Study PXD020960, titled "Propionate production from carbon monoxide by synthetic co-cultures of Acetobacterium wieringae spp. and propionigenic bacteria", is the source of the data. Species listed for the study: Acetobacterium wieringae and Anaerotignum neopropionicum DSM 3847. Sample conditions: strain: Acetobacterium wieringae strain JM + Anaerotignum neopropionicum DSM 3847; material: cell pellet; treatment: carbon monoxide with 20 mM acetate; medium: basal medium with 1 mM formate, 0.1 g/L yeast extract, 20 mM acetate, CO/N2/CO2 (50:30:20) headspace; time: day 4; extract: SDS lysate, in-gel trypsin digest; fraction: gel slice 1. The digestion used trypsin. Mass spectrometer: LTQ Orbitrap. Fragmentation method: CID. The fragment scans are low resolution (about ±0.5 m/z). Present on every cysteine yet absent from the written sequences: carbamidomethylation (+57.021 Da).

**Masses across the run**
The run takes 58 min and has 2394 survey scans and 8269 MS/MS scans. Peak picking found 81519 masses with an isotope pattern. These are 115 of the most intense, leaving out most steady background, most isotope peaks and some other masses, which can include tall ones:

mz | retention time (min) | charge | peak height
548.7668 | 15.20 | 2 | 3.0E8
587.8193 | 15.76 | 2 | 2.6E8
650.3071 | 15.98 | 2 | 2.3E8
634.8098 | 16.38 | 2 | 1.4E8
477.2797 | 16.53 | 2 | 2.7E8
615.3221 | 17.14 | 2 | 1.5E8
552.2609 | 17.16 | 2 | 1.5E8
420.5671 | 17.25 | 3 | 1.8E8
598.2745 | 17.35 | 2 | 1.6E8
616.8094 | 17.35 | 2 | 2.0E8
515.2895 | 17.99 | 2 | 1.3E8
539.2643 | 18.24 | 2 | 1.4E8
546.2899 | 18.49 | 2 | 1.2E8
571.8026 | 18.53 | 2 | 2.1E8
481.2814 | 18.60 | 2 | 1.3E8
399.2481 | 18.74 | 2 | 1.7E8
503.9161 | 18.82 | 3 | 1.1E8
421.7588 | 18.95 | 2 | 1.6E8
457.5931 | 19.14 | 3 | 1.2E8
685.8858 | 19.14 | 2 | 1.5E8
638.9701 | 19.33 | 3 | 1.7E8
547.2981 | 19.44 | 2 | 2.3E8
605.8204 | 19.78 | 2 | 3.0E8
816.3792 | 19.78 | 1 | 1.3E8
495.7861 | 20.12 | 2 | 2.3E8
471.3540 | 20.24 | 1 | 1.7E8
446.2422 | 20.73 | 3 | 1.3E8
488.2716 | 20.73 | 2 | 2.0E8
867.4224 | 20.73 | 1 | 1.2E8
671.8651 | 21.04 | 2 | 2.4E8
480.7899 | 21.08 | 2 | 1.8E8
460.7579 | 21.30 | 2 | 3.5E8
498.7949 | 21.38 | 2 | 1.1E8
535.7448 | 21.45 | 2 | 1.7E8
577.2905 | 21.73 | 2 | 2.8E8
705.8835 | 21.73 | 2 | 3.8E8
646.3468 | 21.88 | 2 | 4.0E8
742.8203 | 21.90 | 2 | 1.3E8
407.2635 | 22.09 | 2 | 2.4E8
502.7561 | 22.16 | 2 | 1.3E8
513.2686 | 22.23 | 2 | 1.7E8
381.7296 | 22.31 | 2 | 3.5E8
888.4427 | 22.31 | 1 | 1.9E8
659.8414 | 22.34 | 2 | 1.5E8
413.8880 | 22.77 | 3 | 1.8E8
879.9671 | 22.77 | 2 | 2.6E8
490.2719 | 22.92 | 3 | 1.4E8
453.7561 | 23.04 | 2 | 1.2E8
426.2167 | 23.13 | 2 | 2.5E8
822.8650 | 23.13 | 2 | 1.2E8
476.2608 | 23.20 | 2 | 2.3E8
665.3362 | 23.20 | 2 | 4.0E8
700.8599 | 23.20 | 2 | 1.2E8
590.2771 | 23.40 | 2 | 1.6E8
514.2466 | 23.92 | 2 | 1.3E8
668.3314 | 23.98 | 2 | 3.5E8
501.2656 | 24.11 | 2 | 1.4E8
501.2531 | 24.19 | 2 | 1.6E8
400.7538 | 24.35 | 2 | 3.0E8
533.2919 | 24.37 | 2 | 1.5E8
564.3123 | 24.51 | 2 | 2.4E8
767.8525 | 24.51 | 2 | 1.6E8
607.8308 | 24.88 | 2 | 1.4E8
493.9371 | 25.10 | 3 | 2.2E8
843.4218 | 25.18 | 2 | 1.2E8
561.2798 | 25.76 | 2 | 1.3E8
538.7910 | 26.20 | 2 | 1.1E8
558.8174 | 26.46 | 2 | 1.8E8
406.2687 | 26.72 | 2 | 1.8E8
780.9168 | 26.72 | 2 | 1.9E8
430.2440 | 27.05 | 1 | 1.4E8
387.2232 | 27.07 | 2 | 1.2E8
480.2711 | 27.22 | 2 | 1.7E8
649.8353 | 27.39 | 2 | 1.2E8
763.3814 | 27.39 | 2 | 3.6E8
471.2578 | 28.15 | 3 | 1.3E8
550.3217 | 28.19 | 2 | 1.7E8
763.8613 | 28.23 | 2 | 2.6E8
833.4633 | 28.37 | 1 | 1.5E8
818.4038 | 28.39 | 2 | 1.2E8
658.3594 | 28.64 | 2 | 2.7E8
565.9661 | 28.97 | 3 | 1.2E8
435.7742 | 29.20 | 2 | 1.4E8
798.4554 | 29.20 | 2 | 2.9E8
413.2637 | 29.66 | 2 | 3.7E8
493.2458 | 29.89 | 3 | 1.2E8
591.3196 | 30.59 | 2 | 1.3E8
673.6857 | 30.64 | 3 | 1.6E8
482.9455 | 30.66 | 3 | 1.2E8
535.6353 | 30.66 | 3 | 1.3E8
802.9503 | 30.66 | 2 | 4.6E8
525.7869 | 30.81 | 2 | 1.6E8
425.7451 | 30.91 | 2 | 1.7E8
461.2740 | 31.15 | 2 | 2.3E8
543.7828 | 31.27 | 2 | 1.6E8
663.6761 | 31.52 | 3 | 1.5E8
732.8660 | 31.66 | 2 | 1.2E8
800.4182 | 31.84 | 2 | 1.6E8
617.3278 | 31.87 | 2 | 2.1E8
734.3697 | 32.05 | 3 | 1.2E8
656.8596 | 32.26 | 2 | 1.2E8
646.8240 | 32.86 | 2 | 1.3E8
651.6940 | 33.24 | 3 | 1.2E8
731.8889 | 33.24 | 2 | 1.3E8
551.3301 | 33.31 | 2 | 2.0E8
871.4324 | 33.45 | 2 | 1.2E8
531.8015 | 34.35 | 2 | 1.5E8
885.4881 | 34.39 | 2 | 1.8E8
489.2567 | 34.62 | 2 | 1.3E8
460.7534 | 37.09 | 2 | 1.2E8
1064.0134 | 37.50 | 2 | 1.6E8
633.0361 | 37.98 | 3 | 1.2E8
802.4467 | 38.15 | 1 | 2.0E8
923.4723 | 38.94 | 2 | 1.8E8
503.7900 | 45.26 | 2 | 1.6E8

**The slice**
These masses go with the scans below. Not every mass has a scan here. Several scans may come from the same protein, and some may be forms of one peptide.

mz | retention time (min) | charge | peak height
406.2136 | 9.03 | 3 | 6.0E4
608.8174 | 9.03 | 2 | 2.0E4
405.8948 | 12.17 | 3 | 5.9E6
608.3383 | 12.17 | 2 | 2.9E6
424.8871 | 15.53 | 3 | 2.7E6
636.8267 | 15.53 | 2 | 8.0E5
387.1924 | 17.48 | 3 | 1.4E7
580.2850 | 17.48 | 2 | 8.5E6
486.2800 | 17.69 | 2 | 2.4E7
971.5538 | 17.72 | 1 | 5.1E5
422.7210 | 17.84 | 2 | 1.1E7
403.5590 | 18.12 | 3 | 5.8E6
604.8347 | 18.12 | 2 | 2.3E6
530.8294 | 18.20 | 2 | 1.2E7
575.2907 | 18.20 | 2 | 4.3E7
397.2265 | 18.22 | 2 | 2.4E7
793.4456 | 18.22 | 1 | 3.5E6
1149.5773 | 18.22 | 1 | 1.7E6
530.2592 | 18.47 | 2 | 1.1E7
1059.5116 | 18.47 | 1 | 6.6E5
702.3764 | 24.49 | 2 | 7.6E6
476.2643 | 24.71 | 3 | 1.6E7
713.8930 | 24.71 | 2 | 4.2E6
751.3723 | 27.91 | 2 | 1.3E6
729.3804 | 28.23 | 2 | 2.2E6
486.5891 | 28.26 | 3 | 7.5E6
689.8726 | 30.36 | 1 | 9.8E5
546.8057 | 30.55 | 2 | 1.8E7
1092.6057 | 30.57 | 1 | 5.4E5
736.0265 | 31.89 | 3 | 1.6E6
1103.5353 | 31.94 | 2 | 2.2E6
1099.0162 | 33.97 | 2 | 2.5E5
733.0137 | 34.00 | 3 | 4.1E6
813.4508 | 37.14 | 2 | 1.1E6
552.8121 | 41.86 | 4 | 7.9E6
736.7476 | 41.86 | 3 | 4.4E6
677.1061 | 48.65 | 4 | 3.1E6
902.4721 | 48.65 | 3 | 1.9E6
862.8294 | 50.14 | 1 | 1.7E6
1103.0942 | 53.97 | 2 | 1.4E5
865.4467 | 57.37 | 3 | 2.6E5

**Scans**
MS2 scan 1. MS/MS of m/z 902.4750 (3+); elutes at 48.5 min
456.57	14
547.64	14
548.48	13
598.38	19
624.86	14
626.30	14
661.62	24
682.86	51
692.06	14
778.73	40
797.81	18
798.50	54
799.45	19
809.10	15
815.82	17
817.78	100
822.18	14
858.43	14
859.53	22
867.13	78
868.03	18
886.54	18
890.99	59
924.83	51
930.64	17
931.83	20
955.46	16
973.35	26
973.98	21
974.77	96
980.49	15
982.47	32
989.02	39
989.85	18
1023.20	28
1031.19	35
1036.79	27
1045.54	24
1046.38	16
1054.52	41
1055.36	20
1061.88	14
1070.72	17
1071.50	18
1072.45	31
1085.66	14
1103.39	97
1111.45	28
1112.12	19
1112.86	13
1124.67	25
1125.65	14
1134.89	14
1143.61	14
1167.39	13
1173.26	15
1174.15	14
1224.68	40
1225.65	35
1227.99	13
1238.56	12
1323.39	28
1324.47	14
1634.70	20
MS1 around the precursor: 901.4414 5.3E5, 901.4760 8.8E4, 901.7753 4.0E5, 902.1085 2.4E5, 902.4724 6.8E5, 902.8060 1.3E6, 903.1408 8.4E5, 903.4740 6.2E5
Best candidate: ENEKDLEDVPNVVLEALHIQSVSK
Confidence: 0.99
Peak labels:
ion	m/z
b(12)²⁺	692.06
y(21)³⁺	778.73
b(14)²⁺	797.81
y(7)	798.50
y(7) iso1	799.45
y(15)²⁺	817.78
b(7)	858.43
y(23)³⁺	859.53
y(16)²⁺	867.13
y(17)²⁺	924.83
b(8)	973.35
y(9)	982.47
y(18)²⁺	989.02
b(18)²⁺	1023.20
y(19)²⁺	1045.54
b(9)-H2O	1054.52
b(9)-H2O iso1	1055.36
b(19)-H2O²⁺	1070.72
b(9)	1072.45
y(20)²⁺	1103.39
y(10)	1111.45
b(20)²⁺	1143.61
y(21)²⁺	1167.39
y(11)	1224.68
y(11) iso1	1225.65

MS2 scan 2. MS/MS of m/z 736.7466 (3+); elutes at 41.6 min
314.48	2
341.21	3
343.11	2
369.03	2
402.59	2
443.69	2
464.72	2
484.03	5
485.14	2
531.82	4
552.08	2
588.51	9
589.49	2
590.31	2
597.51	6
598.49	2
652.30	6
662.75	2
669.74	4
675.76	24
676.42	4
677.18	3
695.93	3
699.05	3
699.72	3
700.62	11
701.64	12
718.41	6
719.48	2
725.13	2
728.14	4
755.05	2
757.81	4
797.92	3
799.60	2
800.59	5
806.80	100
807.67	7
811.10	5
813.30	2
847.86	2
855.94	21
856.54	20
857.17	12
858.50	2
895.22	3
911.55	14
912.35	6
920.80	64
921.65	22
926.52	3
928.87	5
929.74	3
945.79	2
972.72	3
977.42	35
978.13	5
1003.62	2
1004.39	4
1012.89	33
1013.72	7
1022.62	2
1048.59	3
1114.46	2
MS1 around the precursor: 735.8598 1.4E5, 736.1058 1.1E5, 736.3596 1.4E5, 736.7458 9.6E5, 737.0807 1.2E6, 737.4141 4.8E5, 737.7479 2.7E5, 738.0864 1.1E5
Best candidate: LAALEVPDEVKDKVLGELNR
Confidence: 0.99
Peak labels:
ion	m/z
y(5)	588.51
y(5) iso1	589.49
b(6)	597.51
b(6) iso1	598.49
y(18)³⁺	675.76
y(12)²⁺	700.62
y(6)	701.64
y(7)	800.59
y(14)²⁺	806.80
b(15)²⁺	811.10
y(15)²⁺	855.94
y(16)-H2O²⁺ or y(8)-NH3	911.55
y(16)²⁺	920.80
y(17)²⁺	977.42
y(18)²⁺	1012.89

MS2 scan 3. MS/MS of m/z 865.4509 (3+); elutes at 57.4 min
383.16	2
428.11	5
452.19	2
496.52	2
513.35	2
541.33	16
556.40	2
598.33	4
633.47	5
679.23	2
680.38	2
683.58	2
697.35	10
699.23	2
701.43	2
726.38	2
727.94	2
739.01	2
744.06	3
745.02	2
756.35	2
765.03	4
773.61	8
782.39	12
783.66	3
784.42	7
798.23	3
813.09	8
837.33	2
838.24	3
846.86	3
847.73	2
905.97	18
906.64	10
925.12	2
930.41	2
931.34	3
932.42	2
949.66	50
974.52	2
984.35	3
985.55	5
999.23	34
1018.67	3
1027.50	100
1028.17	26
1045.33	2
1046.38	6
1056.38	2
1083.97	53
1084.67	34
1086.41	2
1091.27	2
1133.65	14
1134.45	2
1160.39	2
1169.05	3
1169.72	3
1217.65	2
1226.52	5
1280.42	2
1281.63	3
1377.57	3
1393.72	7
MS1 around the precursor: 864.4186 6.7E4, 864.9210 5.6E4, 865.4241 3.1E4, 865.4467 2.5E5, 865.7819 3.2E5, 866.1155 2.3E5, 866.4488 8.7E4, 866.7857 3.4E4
Best candidate: AADAVLGVSADSIEALHDLVEEIEK
Confidence: 0.99
Peak labels:
ion	m/z
b(5)	428.11
b(6)	541.33
y(9)²⁺	556.40
b(7)	598.33
b(8)	697.35
b(9)	784.42
y(14)²⁺	813.09
y(16)²⁺	905.97
y(17)²⁺	949.66
y(8)	974.52
y(18)²⁺	999.23
y(19)²⁺	1027.50
y(20)²⁺	1083.97
y(21)²⁺	1133.65
y(22)²⁺	1169.05
y(23)-H2O²⁺	1217.65
y(23)²⁺	1226.52
b(14)-H2O	1281.63

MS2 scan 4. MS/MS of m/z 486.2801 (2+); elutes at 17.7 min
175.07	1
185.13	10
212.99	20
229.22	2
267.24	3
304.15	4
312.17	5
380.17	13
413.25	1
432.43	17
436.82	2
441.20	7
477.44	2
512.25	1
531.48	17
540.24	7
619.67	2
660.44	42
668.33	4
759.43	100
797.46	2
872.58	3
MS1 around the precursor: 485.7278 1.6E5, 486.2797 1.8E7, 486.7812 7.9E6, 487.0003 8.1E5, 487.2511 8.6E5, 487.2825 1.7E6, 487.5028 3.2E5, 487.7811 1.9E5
Best candidate: VLVEVQER
Confidence: 0.99
Peak labels:
ion	m/z
y(1)	175.07
a(2)	185.13
b(2)	212.99
y(2)	304.15
b(3)	312.17
y(6)²⁺	380.17
y(3)	432.43
b(4)	441.20
p-H2O²⁺	477.44
y(4)	531.48
b(5)	540.24
y(5)	660.44
b(6)	668.33
y(6)	759.43
b(7)	797.46
y(7)	872.58

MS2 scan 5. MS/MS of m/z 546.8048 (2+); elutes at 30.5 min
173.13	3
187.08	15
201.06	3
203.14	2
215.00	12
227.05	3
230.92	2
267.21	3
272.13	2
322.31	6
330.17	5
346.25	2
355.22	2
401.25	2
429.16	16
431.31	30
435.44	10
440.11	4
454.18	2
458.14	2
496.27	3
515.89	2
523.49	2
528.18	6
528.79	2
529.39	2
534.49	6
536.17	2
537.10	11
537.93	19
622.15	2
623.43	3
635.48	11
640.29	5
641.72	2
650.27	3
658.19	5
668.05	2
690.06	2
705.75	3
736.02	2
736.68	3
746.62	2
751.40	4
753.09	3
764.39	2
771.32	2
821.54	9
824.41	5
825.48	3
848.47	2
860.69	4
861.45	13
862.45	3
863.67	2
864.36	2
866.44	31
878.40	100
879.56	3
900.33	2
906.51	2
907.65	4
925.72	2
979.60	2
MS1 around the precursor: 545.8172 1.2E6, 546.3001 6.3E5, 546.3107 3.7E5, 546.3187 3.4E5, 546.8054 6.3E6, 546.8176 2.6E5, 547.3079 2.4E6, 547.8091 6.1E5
Best candidate: TLGGETVLFR
Confidence: 0.99
Peak labels:
ion	m/z
a(2)	187.08
b(2)	215.00
y(2)	322.31
y(3)	435.44
y(4)	534.49
p-H2O²⁺	537.93
y(5)	635.48
b(7)-H2O	640.29
y(6)-H2O	746.62
y(7)	821.54
y(8)-H2O	860.69
y(8)-NH3	861.45
y(8)-NH3 iso1	862.45
y(8)	878.40
y(8) iso1	879.56

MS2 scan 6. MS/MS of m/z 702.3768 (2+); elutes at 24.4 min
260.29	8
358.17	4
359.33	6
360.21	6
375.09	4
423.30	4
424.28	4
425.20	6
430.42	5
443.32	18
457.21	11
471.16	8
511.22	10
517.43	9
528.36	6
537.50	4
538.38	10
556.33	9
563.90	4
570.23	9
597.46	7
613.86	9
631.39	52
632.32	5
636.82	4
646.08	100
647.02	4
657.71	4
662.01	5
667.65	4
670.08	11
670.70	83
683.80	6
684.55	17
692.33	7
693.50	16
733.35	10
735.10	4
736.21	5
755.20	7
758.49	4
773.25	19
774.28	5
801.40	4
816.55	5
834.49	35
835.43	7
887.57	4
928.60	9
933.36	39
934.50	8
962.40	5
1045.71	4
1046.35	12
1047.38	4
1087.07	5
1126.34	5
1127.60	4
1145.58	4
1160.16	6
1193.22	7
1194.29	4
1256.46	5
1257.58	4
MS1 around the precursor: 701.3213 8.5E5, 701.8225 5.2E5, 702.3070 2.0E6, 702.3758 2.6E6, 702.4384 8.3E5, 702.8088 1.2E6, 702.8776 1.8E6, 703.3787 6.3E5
Best candidate: IPM[+15.9949]IVTTDAEVAK
Confidence: 0.99
Peak labels:
ion	m/z
b(3)	358.17
a(4)	443.32
b(4)	471.16
y(5)	517.43
b(5)	570.23
y(12)²⁺	646.08
p-H2O²⁺	693.50
y(7)	733.35
y(8)	834.49
y(8) iso1	835.43
y(9)	933.36
y(9) iso1	934.50
y(10)	1046.35
y(10) iso1	1047.38

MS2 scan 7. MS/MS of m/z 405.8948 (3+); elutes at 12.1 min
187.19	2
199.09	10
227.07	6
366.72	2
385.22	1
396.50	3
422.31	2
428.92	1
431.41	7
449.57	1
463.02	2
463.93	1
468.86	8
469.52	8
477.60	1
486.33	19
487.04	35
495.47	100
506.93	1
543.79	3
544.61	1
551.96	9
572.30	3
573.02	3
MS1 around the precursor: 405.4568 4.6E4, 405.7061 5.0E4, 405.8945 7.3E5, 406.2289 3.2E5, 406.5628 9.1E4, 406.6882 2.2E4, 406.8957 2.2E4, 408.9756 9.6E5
Best candidate: LIQETDVNKR
Confidence: 0.90
Peak labels:
ion	m/z
a(2)	199.09
b(2)	227.07
y(6)²⁺	366.72
y(7)-H2O²⁺	422.31
y(7)²⁺	431.41
y(8)-H2O²⁺	486.33
y(8)²⁺	495.47
y(9)²⁺	551.96

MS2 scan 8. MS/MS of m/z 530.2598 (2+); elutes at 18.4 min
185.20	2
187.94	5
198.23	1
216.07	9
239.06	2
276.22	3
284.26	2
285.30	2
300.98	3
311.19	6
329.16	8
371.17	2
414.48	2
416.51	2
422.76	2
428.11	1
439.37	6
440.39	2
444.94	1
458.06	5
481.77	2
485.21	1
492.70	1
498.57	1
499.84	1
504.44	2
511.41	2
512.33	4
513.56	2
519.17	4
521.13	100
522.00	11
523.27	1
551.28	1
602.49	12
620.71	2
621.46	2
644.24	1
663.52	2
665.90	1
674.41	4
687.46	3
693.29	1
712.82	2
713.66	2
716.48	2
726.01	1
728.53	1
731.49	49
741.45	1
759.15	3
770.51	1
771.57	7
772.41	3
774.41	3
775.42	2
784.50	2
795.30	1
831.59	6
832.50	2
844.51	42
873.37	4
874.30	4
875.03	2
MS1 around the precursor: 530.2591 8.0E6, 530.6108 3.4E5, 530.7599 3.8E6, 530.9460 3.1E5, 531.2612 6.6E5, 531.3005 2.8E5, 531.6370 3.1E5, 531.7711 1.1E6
Best candidate: NTIEYYTR
Confidence: 0.99
Peak labels:
ion	m/z
b(2)	216.07
y(2)	276.22
b(3)-H2O	311.19
b(3)	329.16
y(6)²⁺	422.76
y(3)	439.37
p-H2O²⁺	521.13
y(4)	602.49
y(5)	731.49
y(6)	844.51

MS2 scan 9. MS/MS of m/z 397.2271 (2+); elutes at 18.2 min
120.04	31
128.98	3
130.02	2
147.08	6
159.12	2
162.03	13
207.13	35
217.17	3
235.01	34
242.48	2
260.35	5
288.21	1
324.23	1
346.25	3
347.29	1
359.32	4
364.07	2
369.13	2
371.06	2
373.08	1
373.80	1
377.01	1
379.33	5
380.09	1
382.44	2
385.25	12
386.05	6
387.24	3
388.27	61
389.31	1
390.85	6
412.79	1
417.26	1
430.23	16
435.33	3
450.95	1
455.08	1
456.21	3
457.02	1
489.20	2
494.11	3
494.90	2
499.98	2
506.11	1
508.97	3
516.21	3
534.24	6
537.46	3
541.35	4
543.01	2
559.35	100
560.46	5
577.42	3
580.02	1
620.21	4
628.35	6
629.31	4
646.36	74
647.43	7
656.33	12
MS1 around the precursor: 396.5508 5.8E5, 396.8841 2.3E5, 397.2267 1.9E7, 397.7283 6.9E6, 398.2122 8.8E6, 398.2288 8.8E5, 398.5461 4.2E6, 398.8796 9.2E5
Best candidate: FSEAVIK
Confidence: 0.99
Peak labels:
ion	m/z
y(1)	147.08
a(2)	207.13
b(2)-H2O	217.17
b(2)	235.01
y(2)	260.35
b(3)-H2O	346.25
y(3)	359.32
b(3)	364.07
p-H2O²⁺	388.27
y(4)	430.23
b(4)	435.33
b(5)-H2O	516.21
b(5)	534.24
y(5)-H2O	541.35
y(5)	559.35
y(5) iso1	560.46
y(6)-H2O	628.35
y(6)	646.36

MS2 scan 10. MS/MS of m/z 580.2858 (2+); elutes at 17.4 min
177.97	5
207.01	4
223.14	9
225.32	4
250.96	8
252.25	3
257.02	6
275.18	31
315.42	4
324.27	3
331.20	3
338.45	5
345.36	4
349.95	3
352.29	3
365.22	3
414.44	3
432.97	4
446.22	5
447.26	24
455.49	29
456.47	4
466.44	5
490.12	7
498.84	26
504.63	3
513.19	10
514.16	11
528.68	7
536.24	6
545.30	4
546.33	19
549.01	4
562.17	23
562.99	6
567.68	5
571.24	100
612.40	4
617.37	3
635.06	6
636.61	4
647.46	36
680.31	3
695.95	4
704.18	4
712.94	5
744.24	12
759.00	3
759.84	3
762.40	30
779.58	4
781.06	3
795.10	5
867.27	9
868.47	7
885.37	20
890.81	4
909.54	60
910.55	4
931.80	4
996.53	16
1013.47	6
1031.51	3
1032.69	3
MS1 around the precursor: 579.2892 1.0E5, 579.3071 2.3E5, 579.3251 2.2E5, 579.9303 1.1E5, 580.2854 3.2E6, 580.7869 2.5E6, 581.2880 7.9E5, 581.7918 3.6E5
Best candidate: YSFDTVGDKK
Confidence: 0.99
Peak labels:
ion	m/z
a(2)	223.14
b(2)	250.96
y(2)	275.18
y(6)²⁺	324.27
y(4)	447.26
y(8)²⁺	455.49
y(9)²⁺	498.84
b(4)	513.19
y(5)	546.33
p-H2O²⁺	571.24
y(6)	647.46
y(7)	762.40
b(8)-H2O	867.27
b(8)	885.37
y(8)	909.54
y(8) iso1	910.55
y(9)	996.53
b(9)	1013.47

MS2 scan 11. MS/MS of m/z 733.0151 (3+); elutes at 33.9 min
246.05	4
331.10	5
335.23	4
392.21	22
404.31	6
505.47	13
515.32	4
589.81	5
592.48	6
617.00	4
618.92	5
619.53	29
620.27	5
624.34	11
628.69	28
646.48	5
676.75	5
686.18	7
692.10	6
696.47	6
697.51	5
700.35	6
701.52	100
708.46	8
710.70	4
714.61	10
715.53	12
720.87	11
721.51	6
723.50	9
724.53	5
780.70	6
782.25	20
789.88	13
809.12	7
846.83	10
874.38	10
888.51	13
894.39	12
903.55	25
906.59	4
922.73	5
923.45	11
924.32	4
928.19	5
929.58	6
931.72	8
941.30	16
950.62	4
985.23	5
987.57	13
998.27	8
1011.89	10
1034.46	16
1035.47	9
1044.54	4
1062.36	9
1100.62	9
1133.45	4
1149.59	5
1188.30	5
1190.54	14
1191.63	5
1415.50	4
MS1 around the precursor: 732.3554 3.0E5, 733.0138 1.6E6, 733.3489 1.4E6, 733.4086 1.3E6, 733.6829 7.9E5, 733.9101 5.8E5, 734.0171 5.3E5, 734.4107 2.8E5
Best candidate: EVIKEDINPDDFYNIGCR
Confidence: 0.99
Peak labels:
ion	m/z
y(2)	335.23
y(3)	392.21
y(4)	505.47
y(5)	619.53
y(10)²⁺	628.69
y(11)²⁺	686.18
b(6)-H2O	696.47
b(12)²⁺	708.46
b(6)	714.61
y(6)	782.25
b(13)²⁺	789.88
b(14)²⁺	846.83
b(15)²⁺	903.55
y(7)	929.58
y(16)²⁺	985.23
b(17)²⁺	1011.89
y(17)²⁺	1034.46
y(8)	1044.54

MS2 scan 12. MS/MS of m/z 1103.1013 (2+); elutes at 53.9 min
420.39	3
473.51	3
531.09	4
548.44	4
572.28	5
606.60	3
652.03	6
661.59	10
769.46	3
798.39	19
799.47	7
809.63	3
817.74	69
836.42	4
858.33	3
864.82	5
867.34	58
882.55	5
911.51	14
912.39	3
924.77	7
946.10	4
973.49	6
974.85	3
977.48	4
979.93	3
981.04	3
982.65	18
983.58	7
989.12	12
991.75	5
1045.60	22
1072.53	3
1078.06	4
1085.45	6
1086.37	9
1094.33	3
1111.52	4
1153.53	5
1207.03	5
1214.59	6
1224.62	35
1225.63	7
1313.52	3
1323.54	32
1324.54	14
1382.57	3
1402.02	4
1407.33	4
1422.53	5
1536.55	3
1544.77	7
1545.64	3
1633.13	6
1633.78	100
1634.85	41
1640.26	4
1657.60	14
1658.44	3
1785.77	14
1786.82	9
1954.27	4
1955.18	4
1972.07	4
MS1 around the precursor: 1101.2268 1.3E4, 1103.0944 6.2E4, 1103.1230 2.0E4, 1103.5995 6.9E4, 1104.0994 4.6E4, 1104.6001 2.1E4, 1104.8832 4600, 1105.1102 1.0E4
Against scan 1, the neutral mass is about 500.22 Da lighter. The peaks in common include that scan's y(7), y(9), y(10), y(11), y(15)²⁺, y(16)²⁺, y(18)²⁺ and y(19)²⁺. Moved by the same mass: scan 1's b(9) to 572.28 (b(5) here).
Best candidate: DLEDVPNVVLEALHIQSVSK
Confidence: 0.90
Peak labels:
ion	m/z
y(4)	420.39
y(5)-NH3	531.09
y(5)	548.44
b(5)	572.28
y(6)	661.59
y(7)	798.39
y(7) iso1	799.47
y(15)²⁺	817.74
y(16)²⁺	867.34
b(8)	882.55
y(8)	911.51
y(8) iso1	912.39
y(9)	982.65
y(9) iso1	983.58
y(18)²⁺	989.12
y(19)²⁺	1045.60
y(10)	1111.52
y(11)	1224.62
y(11) iso1	1225.63
y(12)	1323.54
y(12) iso1	1324.54
b(14)	1544.77
b(14) iso1	1545.64
y(15)	1633.78
y(15) iso1	1634.85
b(15)	1657.60
b(15) iso1	1658.44
b(16)	1785.77
b(16) iso1	1786.82
b(18)	1972.07

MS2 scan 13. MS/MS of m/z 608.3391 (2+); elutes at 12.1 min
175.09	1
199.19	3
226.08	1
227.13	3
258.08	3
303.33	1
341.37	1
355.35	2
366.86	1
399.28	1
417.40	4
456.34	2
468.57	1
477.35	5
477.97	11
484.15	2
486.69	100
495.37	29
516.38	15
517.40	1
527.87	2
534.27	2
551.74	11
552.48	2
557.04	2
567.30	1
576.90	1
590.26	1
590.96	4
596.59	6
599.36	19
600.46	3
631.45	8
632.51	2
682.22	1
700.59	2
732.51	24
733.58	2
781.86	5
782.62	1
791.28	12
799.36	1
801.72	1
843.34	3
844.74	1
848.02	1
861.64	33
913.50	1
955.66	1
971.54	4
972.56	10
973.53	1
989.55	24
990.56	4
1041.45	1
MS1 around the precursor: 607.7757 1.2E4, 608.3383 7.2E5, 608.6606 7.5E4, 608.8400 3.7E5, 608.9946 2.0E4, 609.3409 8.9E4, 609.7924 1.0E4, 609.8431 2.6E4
Same neutral mass as scan 7, at another charge and at about the same time. Shared peaks include that scan's b(2), y(8)²⁺ and y(9)²⁺.
Best candidate: LIQETDVNKR
Confidence: 0.99
Peak labels:
ion	m/z
a(2)	199.19
b(2)	227.13
y(2)	303.33
y(3)	417.40
y(8)-H2O²⁺	486.69
y(8)²⁺	495.37
y(4)	516.38
y(4) iso1	517.40
y(9)²⁺	551.74
p-H2O²⁺	599.36
y(5)	631.45
y(5) iso1	632.51
b(6)	700.59
y(6)	732.51
y(6) iso1	733.58
y(7)	861.64
y(8)-H2O	971.54
y(8)-NH3	972.56
y(8)-NH3 iso1	973.53
y(8)	989.55
y(8) iso1	990.56

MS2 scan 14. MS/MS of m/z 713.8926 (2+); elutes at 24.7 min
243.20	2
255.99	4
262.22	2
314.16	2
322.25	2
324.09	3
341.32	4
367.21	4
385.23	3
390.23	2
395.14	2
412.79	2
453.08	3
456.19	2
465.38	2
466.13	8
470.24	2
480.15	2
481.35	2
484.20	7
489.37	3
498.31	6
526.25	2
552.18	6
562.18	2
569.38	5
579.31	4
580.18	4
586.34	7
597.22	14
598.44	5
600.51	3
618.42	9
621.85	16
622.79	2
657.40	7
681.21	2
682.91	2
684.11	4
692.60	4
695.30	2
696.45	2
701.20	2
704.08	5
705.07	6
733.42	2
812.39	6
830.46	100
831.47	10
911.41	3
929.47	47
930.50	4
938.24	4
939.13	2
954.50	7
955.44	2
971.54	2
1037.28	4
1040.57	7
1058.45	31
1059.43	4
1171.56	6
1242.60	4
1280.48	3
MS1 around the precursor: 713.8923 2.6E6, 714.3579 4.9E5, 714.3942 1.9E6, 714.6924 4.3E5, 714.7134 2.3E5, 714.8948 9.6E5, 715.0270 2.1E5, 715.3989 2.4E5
Against scan 2, this peptide measures about 781.45 Da lighter. Recurring here: scan 2's b(6). Moved by the same mass, divided by the ion's charge: that scan's y(15)²⁺ to 465.38 (y(8)²⁺ here), y(17)²⁺ to 586.34 (y(10)²⁺ here), y(18)²⁺ to 621.85 (y(11)²⁺ here).
Best candidate: LAALEVPDEVKDK
Confidence: 0.99
Peak labels:
ion	m/z
y(2)	262.22
a(4)	341.32
y(6)²⁺	367.21
y(3)	390.23
y(8)²⁺	465.38
a(5)	470.24
b(5)-H2O	480.15
y(4)	489.37
b(5)	498.31
a(6)	569.38
b(6)-H2O	579.31
y(10)²⁺	586.34
b(6)	597.22
y(5)	618.42
y(11)²⁺	621.85
y(12)²⁺	657.40
y(6)	733.42
y(7)-H2O	812.39
y(7)	830.46
y(7) iso1	831.47
y(8)-H2O	911.41
y(8)	929.47
y(8) iso1	930.50
y(9)-H2O	1040.57
y(9)	1058.45
y(9) iso1	1059.43
y(10)	1171.56
y(11)	1242.60

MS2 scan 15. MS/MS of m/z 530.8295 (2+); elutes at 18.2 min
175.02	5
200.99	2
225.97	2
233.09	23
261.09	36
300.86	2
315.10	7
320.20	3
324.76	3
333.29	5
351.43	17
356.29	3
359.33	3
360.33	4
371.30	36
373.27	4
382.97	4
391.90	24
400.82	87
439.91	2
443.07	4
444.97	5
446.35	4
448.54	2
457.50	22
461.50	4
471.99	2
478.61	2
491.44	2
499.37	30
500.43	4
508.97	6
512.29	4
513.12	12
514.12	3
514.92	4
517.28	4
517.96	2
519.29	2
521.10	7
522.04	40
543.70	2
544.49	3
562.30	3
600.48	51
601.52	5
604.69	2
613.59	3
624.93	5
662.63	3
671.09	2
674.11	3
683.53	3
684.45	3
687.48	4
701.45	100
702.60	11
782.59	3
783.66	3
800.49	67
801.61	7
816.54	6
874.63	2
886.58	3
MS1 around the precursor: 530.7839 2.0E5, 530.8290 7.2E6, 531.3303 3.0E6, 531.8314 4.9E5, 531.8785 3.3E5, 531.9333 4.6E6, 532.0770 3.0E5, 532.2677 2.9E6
Best candidate: FLVTTKPVR
Confidence: 0.99
Peak labels:
ion	m/z
a(2)	233.09
b(2)	261.09
y(6)²⁺	351.43
b(3)	360.33
y(3)	371.30
y(7)-H2O²⁺	391.90
y(7)²⁺	400.82
y(8)²⁺	457.50
y(4)	499.37
y(4) iso1	500.43
p-H2O²⁺	522.04
b(5)	562.30
y(5)	600.48
y(5) iso1	601.52
y(6)-H2O	683.53
y(6)	701.45
y(6) iso1	702.60
y(7)-H2O	782.59
y(7)	800.49
y(7) iso1	801.61
b(8)	886.58

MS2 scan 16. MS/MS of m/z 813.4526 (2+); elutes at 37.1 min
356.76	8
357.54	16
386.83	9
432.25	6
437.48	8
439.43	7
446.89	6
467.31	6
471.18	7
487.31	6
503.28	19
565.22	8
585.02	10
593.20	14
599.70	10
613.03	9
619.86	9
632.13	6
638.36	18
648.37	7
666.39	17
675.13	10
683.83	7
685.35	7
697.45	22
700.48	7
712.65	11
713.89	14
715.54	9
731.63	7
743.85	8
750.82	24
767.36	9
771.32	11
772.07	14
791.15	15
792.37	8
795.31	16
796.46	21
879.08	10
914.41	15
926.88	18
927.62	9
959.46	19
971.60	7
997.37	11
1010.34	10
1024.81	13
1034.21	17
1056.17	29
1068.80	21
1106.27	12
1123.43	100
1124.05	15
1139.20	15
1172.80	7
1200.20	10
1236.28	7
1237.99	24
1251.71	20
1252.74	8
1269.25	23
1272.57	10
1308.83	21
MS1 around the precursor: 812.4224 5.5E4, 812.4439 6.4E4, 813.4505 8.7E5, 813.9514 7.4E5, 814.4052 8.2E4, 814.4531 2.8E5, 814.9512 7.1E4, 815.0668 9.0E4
Best candidate: GLM[+15.9949]ANPSGGIIELPIK
Confidence: 0.75
Peak labels:
ion	m/z
y(3)	357.54
b(5)	503.28
y(6)	712.65
b(10)	914.41
y(11)	1123.43
y(12)	1237.99
b(13)-H2O	1251.71
b(13)-H2O iso1	1252.74
y(13)	1308.83

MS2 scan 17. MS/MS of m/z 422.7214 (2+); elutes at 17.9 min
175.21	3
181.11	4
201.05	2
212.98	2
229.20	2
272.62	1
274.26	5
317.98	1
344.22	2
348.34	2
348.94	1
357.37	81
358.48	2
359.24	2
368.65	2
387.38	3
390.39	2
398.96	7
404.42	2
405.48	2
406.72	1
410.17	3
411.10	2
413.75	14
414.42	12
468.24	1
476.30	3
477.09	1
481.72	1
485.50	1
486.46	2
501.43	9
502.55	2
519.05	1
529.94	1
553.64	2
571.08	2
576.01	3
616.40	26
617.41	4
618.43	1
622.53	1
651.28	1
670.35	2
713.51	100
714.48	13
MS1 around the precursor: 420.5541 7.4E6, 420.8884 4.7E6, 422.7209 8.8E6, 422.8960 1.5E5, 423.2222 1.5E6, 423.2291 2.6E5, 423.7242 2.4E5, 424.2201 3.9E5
Best candidate: MPDNLVR
Confidence: 0.99
Peak labels:
ion	m/z
y(1)	175.21
b(2)	229.20
y(2)	274.26
b(3)	344.22
y(6)-H2O²⁺	348.34
y(6)²⁺	357.37
y(3)	387.38
p-H2O²⁺	413.75
y(4)	501.43
y(4) iso1	502.55
y(5)	616.40
y(5) iso1	617.41
y(6)	713.51
y(6) iso1	714.48

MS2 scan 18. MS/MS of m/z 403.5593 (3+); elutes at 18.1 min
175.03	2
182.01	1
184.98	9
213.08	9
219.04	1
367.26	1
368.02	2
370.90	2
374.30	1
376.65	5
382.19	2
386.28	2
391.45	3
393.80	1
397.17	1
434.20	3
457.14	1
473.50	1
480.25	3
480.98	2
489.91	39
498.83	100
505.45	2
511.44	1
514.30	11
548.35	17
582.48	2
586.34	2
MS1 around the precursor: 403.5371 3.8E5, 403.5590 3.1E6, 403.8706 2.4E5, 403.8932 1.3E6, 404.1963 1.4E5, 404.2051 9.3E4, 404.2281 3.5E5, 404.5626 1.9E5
Best candidate: LVEDGLAHNIK
Confidence: 0.99
Peak labels:
ion	m/z
b(2)	213.08
y(7)²⁺	376.65
y(8)²⁺	434.20
y(9)-H2O²⁺	489.91
y(9)²⁺	498.83
b(5)	514.30
y(10)²⁺	548.35

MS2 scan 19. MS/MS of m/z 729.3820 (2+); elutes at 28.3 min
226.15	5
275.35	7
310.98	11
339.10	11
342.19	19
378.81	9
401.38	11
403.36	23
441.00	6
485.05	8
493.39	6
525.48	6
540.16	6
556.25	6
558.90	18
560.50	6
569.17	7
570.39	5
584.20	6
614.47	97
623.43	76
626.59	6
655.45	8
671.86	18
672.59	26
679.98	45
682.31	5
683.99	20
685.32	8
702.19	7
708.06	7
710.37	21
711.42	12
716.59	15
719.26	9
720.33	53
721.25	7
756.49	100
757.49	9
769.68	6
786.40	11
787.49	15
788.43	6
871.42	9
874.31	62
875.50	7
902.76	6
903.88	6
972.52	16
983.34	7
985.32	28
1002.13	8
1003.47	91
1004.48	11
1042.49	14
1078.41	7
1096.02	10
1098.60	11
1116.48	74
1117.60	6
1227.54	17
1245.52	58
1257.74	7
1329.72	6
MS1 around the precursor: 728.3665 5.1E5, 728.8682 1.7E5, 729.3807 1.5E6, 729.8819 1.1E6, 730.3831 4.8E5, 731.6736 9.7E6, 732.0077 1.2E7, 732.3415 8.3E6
Best candidate: VLEIESDFYSKK
Confidence: 0.99
Peak labels:
ion	m/z
y(2)	275.35
b(3)	342.19
y(4)	525.48
a(5)	556.25
y(9)²⁺	558.90
b(5)	584.20
y(10)-H2O²⁺	614.47
y(10)²⁺	623.43
y(5)-NH3	655.45
y(5)	672.59
y(11)²⁺	679.98
p-H2O²⁺	720.33
b(7)	786.40
y(6)	787.49
y(6) iso1	788.43
y(7)	874.31
y(7) iso1	875.50
y(8)	1003.47
y(8) iso1	1004.48
b(9)-H2O	1078.41
y(9)-H2O	1098.60
y(9)	1116.48
y(9) iso1	1117.60
y(10)-H2O	1227.54
y(10)	1245.52

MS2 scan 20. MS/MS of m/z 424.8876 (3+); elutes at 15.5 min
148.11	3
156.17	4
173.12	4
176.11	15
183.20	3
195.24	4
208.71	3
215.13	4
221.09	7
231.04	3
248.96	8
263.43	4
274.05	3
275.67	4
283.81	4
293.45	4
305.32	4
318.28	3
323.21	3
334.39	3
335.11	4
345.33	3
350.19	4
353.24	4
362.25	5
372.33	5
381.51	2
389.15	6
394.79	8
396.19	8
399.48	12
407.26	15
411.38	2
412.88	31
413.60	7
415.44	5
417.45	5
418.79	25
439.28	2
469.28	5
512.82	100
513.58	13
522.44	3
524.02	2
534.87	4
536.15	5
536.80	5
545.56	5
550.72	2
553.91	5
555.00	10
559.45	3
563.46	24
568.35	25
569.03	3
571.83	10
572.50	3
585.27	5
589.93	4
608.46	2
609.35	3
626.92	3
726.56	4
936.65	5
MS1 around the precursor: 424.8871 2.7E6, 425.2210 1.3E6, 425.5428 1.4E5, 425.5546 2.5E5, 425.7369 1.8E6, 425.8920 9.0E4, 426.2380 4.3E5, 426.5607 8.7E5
Best candidate: FTSLKEQYEK
Confidence: 0.99
Peak labels:
ion	m/z
a(2)	221.09
b(2)	248.96
y(6)²⁺	412.88
p-H2O³⁺	418.79
y(3)	439.28
y(7)²⁺	469.28
y(8)²⁺	512.82
b(9)-H2O²⁺ or y(9)-NH3²⁺	555.00
y(9)²⁺	563.46

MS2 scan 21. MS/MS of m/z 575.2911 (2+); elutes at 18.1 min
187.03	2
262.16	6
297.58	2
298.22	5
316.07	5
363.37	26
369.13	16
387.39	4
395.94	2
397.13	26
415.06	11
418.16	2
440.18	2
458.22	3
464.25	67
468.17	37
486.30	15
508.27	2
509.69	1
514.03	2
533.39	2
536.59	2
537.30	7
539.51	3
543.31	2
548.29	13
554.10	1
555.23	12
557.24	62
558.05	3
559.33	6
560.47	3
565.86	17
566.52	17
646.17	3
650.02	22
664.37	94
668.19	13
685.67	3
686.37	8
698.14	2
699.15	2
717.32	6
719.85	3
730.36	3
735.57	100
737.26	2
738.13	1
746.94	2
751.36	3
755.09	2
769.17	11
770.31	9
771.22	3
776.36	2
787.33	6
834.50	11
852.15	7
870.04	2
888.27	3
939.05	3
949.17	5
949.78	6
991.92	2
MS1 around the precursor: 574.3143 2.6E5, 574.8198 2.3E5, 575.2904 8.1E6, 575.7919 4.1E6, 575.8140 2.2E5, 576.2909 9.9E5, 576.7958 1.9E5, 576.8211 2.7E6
Best candidate: EADVASLTTSR
Confidence: 0.99
Peak labels:
ion	m/z
y(2)	262.16
b(3)-H2O	298.22
b(3)	316.07
y(3)	363.37
b(4)-H2O	397.13
b(4)	415.06
a(5)	458.22
y(4)	464.25
b(5)-H2O	468.17
b(5)	486.30
b(6)-H2O	555.23
y(5)-H2O	559.33
y(5)-H2O iso1	560.47
p-H2O²⁺	566.52
y(6)	664.37
b(7)	686.37
y(7)-H2O	717.32
y(7)	735.57
b(8)	787.33
y(8)	834.50

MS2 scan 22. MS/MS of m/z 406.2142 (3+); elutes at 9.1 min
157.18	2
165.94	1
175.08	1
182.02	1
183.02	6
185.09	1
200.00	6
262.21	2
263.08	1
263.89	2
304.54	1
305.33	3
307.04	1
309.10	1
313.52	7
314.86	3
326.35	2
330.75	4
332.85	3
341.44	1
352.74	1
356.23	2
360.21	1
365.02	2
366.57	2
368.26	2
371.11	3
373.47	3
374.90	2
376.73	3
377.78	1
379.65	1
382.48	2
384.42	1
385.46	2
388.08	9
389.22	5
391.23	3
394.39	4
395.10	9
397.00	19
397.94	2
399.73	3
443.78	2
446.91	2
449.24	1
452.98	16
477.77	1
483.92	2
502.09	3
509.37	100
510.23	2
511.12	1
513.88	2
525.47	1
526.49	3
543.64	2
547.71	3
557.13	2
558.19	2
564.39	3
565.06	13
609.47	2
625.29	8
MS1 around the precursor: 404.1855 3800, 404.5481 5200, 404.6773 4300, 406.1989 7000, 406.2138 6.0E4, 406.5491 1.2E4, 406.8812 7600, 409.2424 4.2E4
Best candidate: AQLEDTAGQKR
Confidence: 0.98
Peak labels:
ion	m/z
b(2)	200.00
y(6)²⁺	330.75
y(7)²⁺	388.08
y(8)²⁺	452.98
y(9)²⁺	509.37

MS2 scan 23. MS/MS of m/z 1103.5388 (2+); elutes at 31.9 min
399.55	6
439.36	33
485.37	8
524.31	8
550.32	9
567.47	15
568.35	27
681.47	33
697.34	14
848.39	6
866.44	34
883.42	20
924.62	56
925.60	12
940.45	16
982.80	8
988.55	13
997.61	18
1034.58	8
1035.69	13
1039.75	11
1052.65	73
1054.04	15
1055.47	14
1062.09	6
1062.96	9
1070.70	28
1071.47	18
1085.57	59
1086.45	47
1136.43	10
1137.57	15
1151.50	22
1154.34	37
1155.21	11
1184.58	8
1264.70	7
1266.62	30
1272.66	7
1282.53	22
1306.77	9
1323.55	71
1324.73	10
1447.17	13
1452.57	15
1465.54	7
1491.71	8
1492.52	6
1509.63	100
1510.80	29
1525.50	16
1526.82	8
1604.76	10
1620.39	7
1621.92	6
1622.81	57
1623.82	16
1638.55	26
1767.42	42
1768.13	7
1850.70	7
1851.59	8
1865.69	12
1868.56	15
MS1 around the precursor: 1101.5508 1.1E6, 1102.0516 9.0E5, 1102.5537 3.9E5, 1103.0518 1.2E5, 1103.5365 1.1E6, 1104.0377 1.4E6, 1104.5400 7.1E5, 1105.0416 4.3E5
Best candidate: VIQNELGEGDVQNELETYR
Confidence: 0.99
Peak labels:
ion	m/z
y(3)	439.36
y(4)-H2O	550.32
y(9)-H2O²⁺ or b(5)-NH3	567.47
y(4)	568.35
y(5)	681.47
b(6)	697.34
b(8)-NH3	866.44
b(8)	883.42
y(7)	924.62
y(7) iso1	925.60
b(9)	940.45
y(17)-H2O²⁺	988.55
y(17)²⁺	997.61
y(8)-H2O	1034.58
y(8)	1052.65
y(18)²⁺	1054.04
b(10)	1055.47
b(11)-H2O	1136.43
b(11)-NH3	1137.57
y(9)	1151.50
b(11)	1154.34
b(11) iso1	1155.21
b(12)-H2O	1264.70
y(10)	1266.62
b(12)	1282.53
y(11)	1323.55
y(11) iso1	1324.73
y(12)	1452.57
y(13)-H2O	1491.71
y(13)-H2O iso1	1492.52
y(13)	1509.63
y(13) iso1	1510.80
b(14)	1525.50
y(14)-H2O	1604.76
b(15)-NH3	1621.92
y(14)	1622.81
y(14) iso1	1623.82
b(15)	1638.55
b(17)-H2O	1850.70
b(17)-H2O iso1	1851.59
y(16)	1865.69

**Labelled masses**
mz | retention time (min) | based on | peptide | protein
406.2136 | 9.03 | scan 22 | AQLEDTAGQKR | rpoC
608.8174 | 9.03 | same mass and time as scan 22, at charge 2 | AQLEDTAGQKR | rpoC
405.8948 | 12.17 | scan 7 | LIQETDVNKR | Lon protease (A0A1F2PIH4)
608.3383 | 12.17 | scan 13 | LIQETDVNKR | Lon protease (A0A1F2PIH4)
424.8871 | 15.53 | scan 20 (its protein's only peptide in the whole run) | FTSLKEQYEK | yjbM (rests on one peptide)
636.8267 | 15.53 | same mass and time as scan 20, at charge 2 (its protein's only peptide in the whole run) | FTSLKEQYEK | yjbM (rests on one peptide)
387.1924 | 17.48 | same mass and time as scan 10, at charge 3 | YSFDTVGDKK | Lon protease (A0A1F2PIH4)
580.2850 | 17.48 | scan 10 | YSFDTVGDKK | Lon protease (A0A1F2PIH4)
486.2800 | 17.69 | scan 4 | VLVEVQER | Lon protease (A0A1F2PIH4)
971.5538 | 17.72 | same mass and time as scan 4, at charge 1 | VLVEVQER | Lon protease (A0A1F2PIH4)
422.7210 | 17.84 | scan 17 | MPDNLVR | Lon protease (A0A1F2PIH4)
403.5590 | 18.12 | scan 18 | LVEDGLAHNIK | rpoC
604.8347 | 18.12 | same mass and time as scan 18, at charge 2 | LVEDGLAHNIK | rpoC
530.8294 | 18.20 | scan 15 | FLVTTKPVR | Lon protease (A0A1F2PIH4)
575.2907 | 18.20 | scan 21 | EADVASLTTSR | Acetyl-CoA decarbonylase/synthase complex subunit gamma (A0A5D0WUF0)
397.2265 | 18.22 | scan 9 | FSEAVIK | Lon protease (A0A1F2PIH4)
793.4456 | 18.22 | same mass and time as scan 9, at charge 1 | FSEAVIK | Lon protease (A0A1F2PIH4)
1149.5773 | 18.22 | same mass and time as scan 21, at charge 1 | EADVASLTTSR | Acetyl-CoA decarbonylase/synthase complex subunit gamma (A0A5D0WUF0)
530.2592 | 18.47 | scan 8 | NTIEYYTR | Lon protease (A0A1F2PIH4)
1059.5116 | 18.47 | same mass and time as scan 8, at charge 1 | NTIEYYTR | Lon protease (A0A1F2PIH4)
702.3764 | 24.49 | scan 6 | IPM[+15.9949]IVTTDAEVAK | Acetyl-CoA decarbonylase/synthase complex subunit gamma (A0A5D0WUF0)
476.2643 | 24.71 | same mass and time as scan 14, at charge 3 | LAALEVPDEVKDK | Lon protease (A0A1F2PIH4)
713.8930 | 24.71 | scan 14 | LAALEVPDEVKDK | Lon protease (A0A1F2PIH4)
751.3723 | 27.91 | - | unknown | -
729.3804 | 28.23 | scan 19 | VLEIESDFYSKK | Lon protease (A0A1F2PIH4)
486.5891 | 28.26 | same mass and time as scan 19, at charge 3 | VLEIESDFYSKK | Lon protease (A0A1F2PIH4)
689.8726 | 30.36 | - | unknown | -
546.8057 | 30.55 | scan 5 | TLGGETVLFR | Acetyl-CoA decarbonylase/synthase complex subunit gamma (A0A5D0WUF0)
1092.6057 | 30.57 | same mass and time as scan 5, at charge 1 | TLGGETVLFR | Acetyl-CoA decarbonylase/synthase complex subunit gamma (A0A5D0WUF0)
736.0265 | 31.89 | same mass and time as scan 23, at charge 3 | VIQNELGEGDVQNELETYR | Lon protease (A0A1F2PIH4)
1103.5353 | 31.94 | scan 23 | VIQNELGEGDVQNELETYR | Lon protease (A0A1F2PIH4)
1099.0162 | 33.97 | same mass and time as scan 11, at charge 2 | EVIKEDINPDDFYNIGCR | Lon protease (A0A1F2PIH4)
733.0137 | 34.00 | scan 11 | EVIKEDINPDDFYNIGCR | Lon protease (A0A1F2PIH4)
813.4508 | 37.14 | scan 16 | GLM[+15.9949]ANPSGGIIELPIK (uncertain) | rpoC, if the peptide is right
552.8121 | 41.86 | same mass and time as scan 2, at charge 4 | LAALEVPDEVKDKVLGELNR | Lon protease (A0A1F2PIH4)
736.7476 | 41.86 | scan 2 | LAALEVPDEVKDKVLGELNR | Lon protease (A0A1F2PIH4)
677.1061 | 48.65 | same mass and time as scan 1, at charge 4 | ENEKDLEDVPNVVLEALHIQSVSK | Lon protease (A0A1F2PIH4)
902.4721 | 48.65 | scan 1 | ENEKDLEDVPNVVLEALHIQSVSK | Lon protease (A0A1F2PIH4)
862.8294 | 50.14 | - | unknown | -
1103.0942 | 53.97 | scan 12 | DLEDVPNVVLEALHIQSVSK | Lon protease (A0A1F2PIH4)
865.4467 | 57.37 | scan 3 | AADAVLGVSADSIEALHDLVEEIEK | Acetyl-CoA decarbonylase/synthase complex subunit gamma (A0A5D0WUF0)

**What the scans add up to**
- Scans 1, 2, 4, 7, 8, 9, 10, 11, 12, 13, 14, 15, 17, 19 and 23: 14 peptides of Lon protease (lon1_2, A0A1F2PIH4). These scans cover residues 77-94, 103-117, 130-138, 203-212, 256-274, 277-296, 543-557, 603-612, 670-681 and 758-781 of its 794 residues.
- Scans 3, 5, 6 and 21: 4 peptides of Acetyl-CoA decarbonylase/synthase complex subunit gamma (FXB42_03305, A0A5D0WUF0). These scans cover residues 74-83, 155-167, 196-220 and 393-403 of its 446 residues.
- Scans 18 and 22: 2 peptides of DNA-directed RNA polymerase subunit beta' (rpoC, A0A136WDM9, Anaerotignum neopropionicum). These scans cover residues 198-208 and 379-389 of its 1213 residues. Scan 16 may belong here too.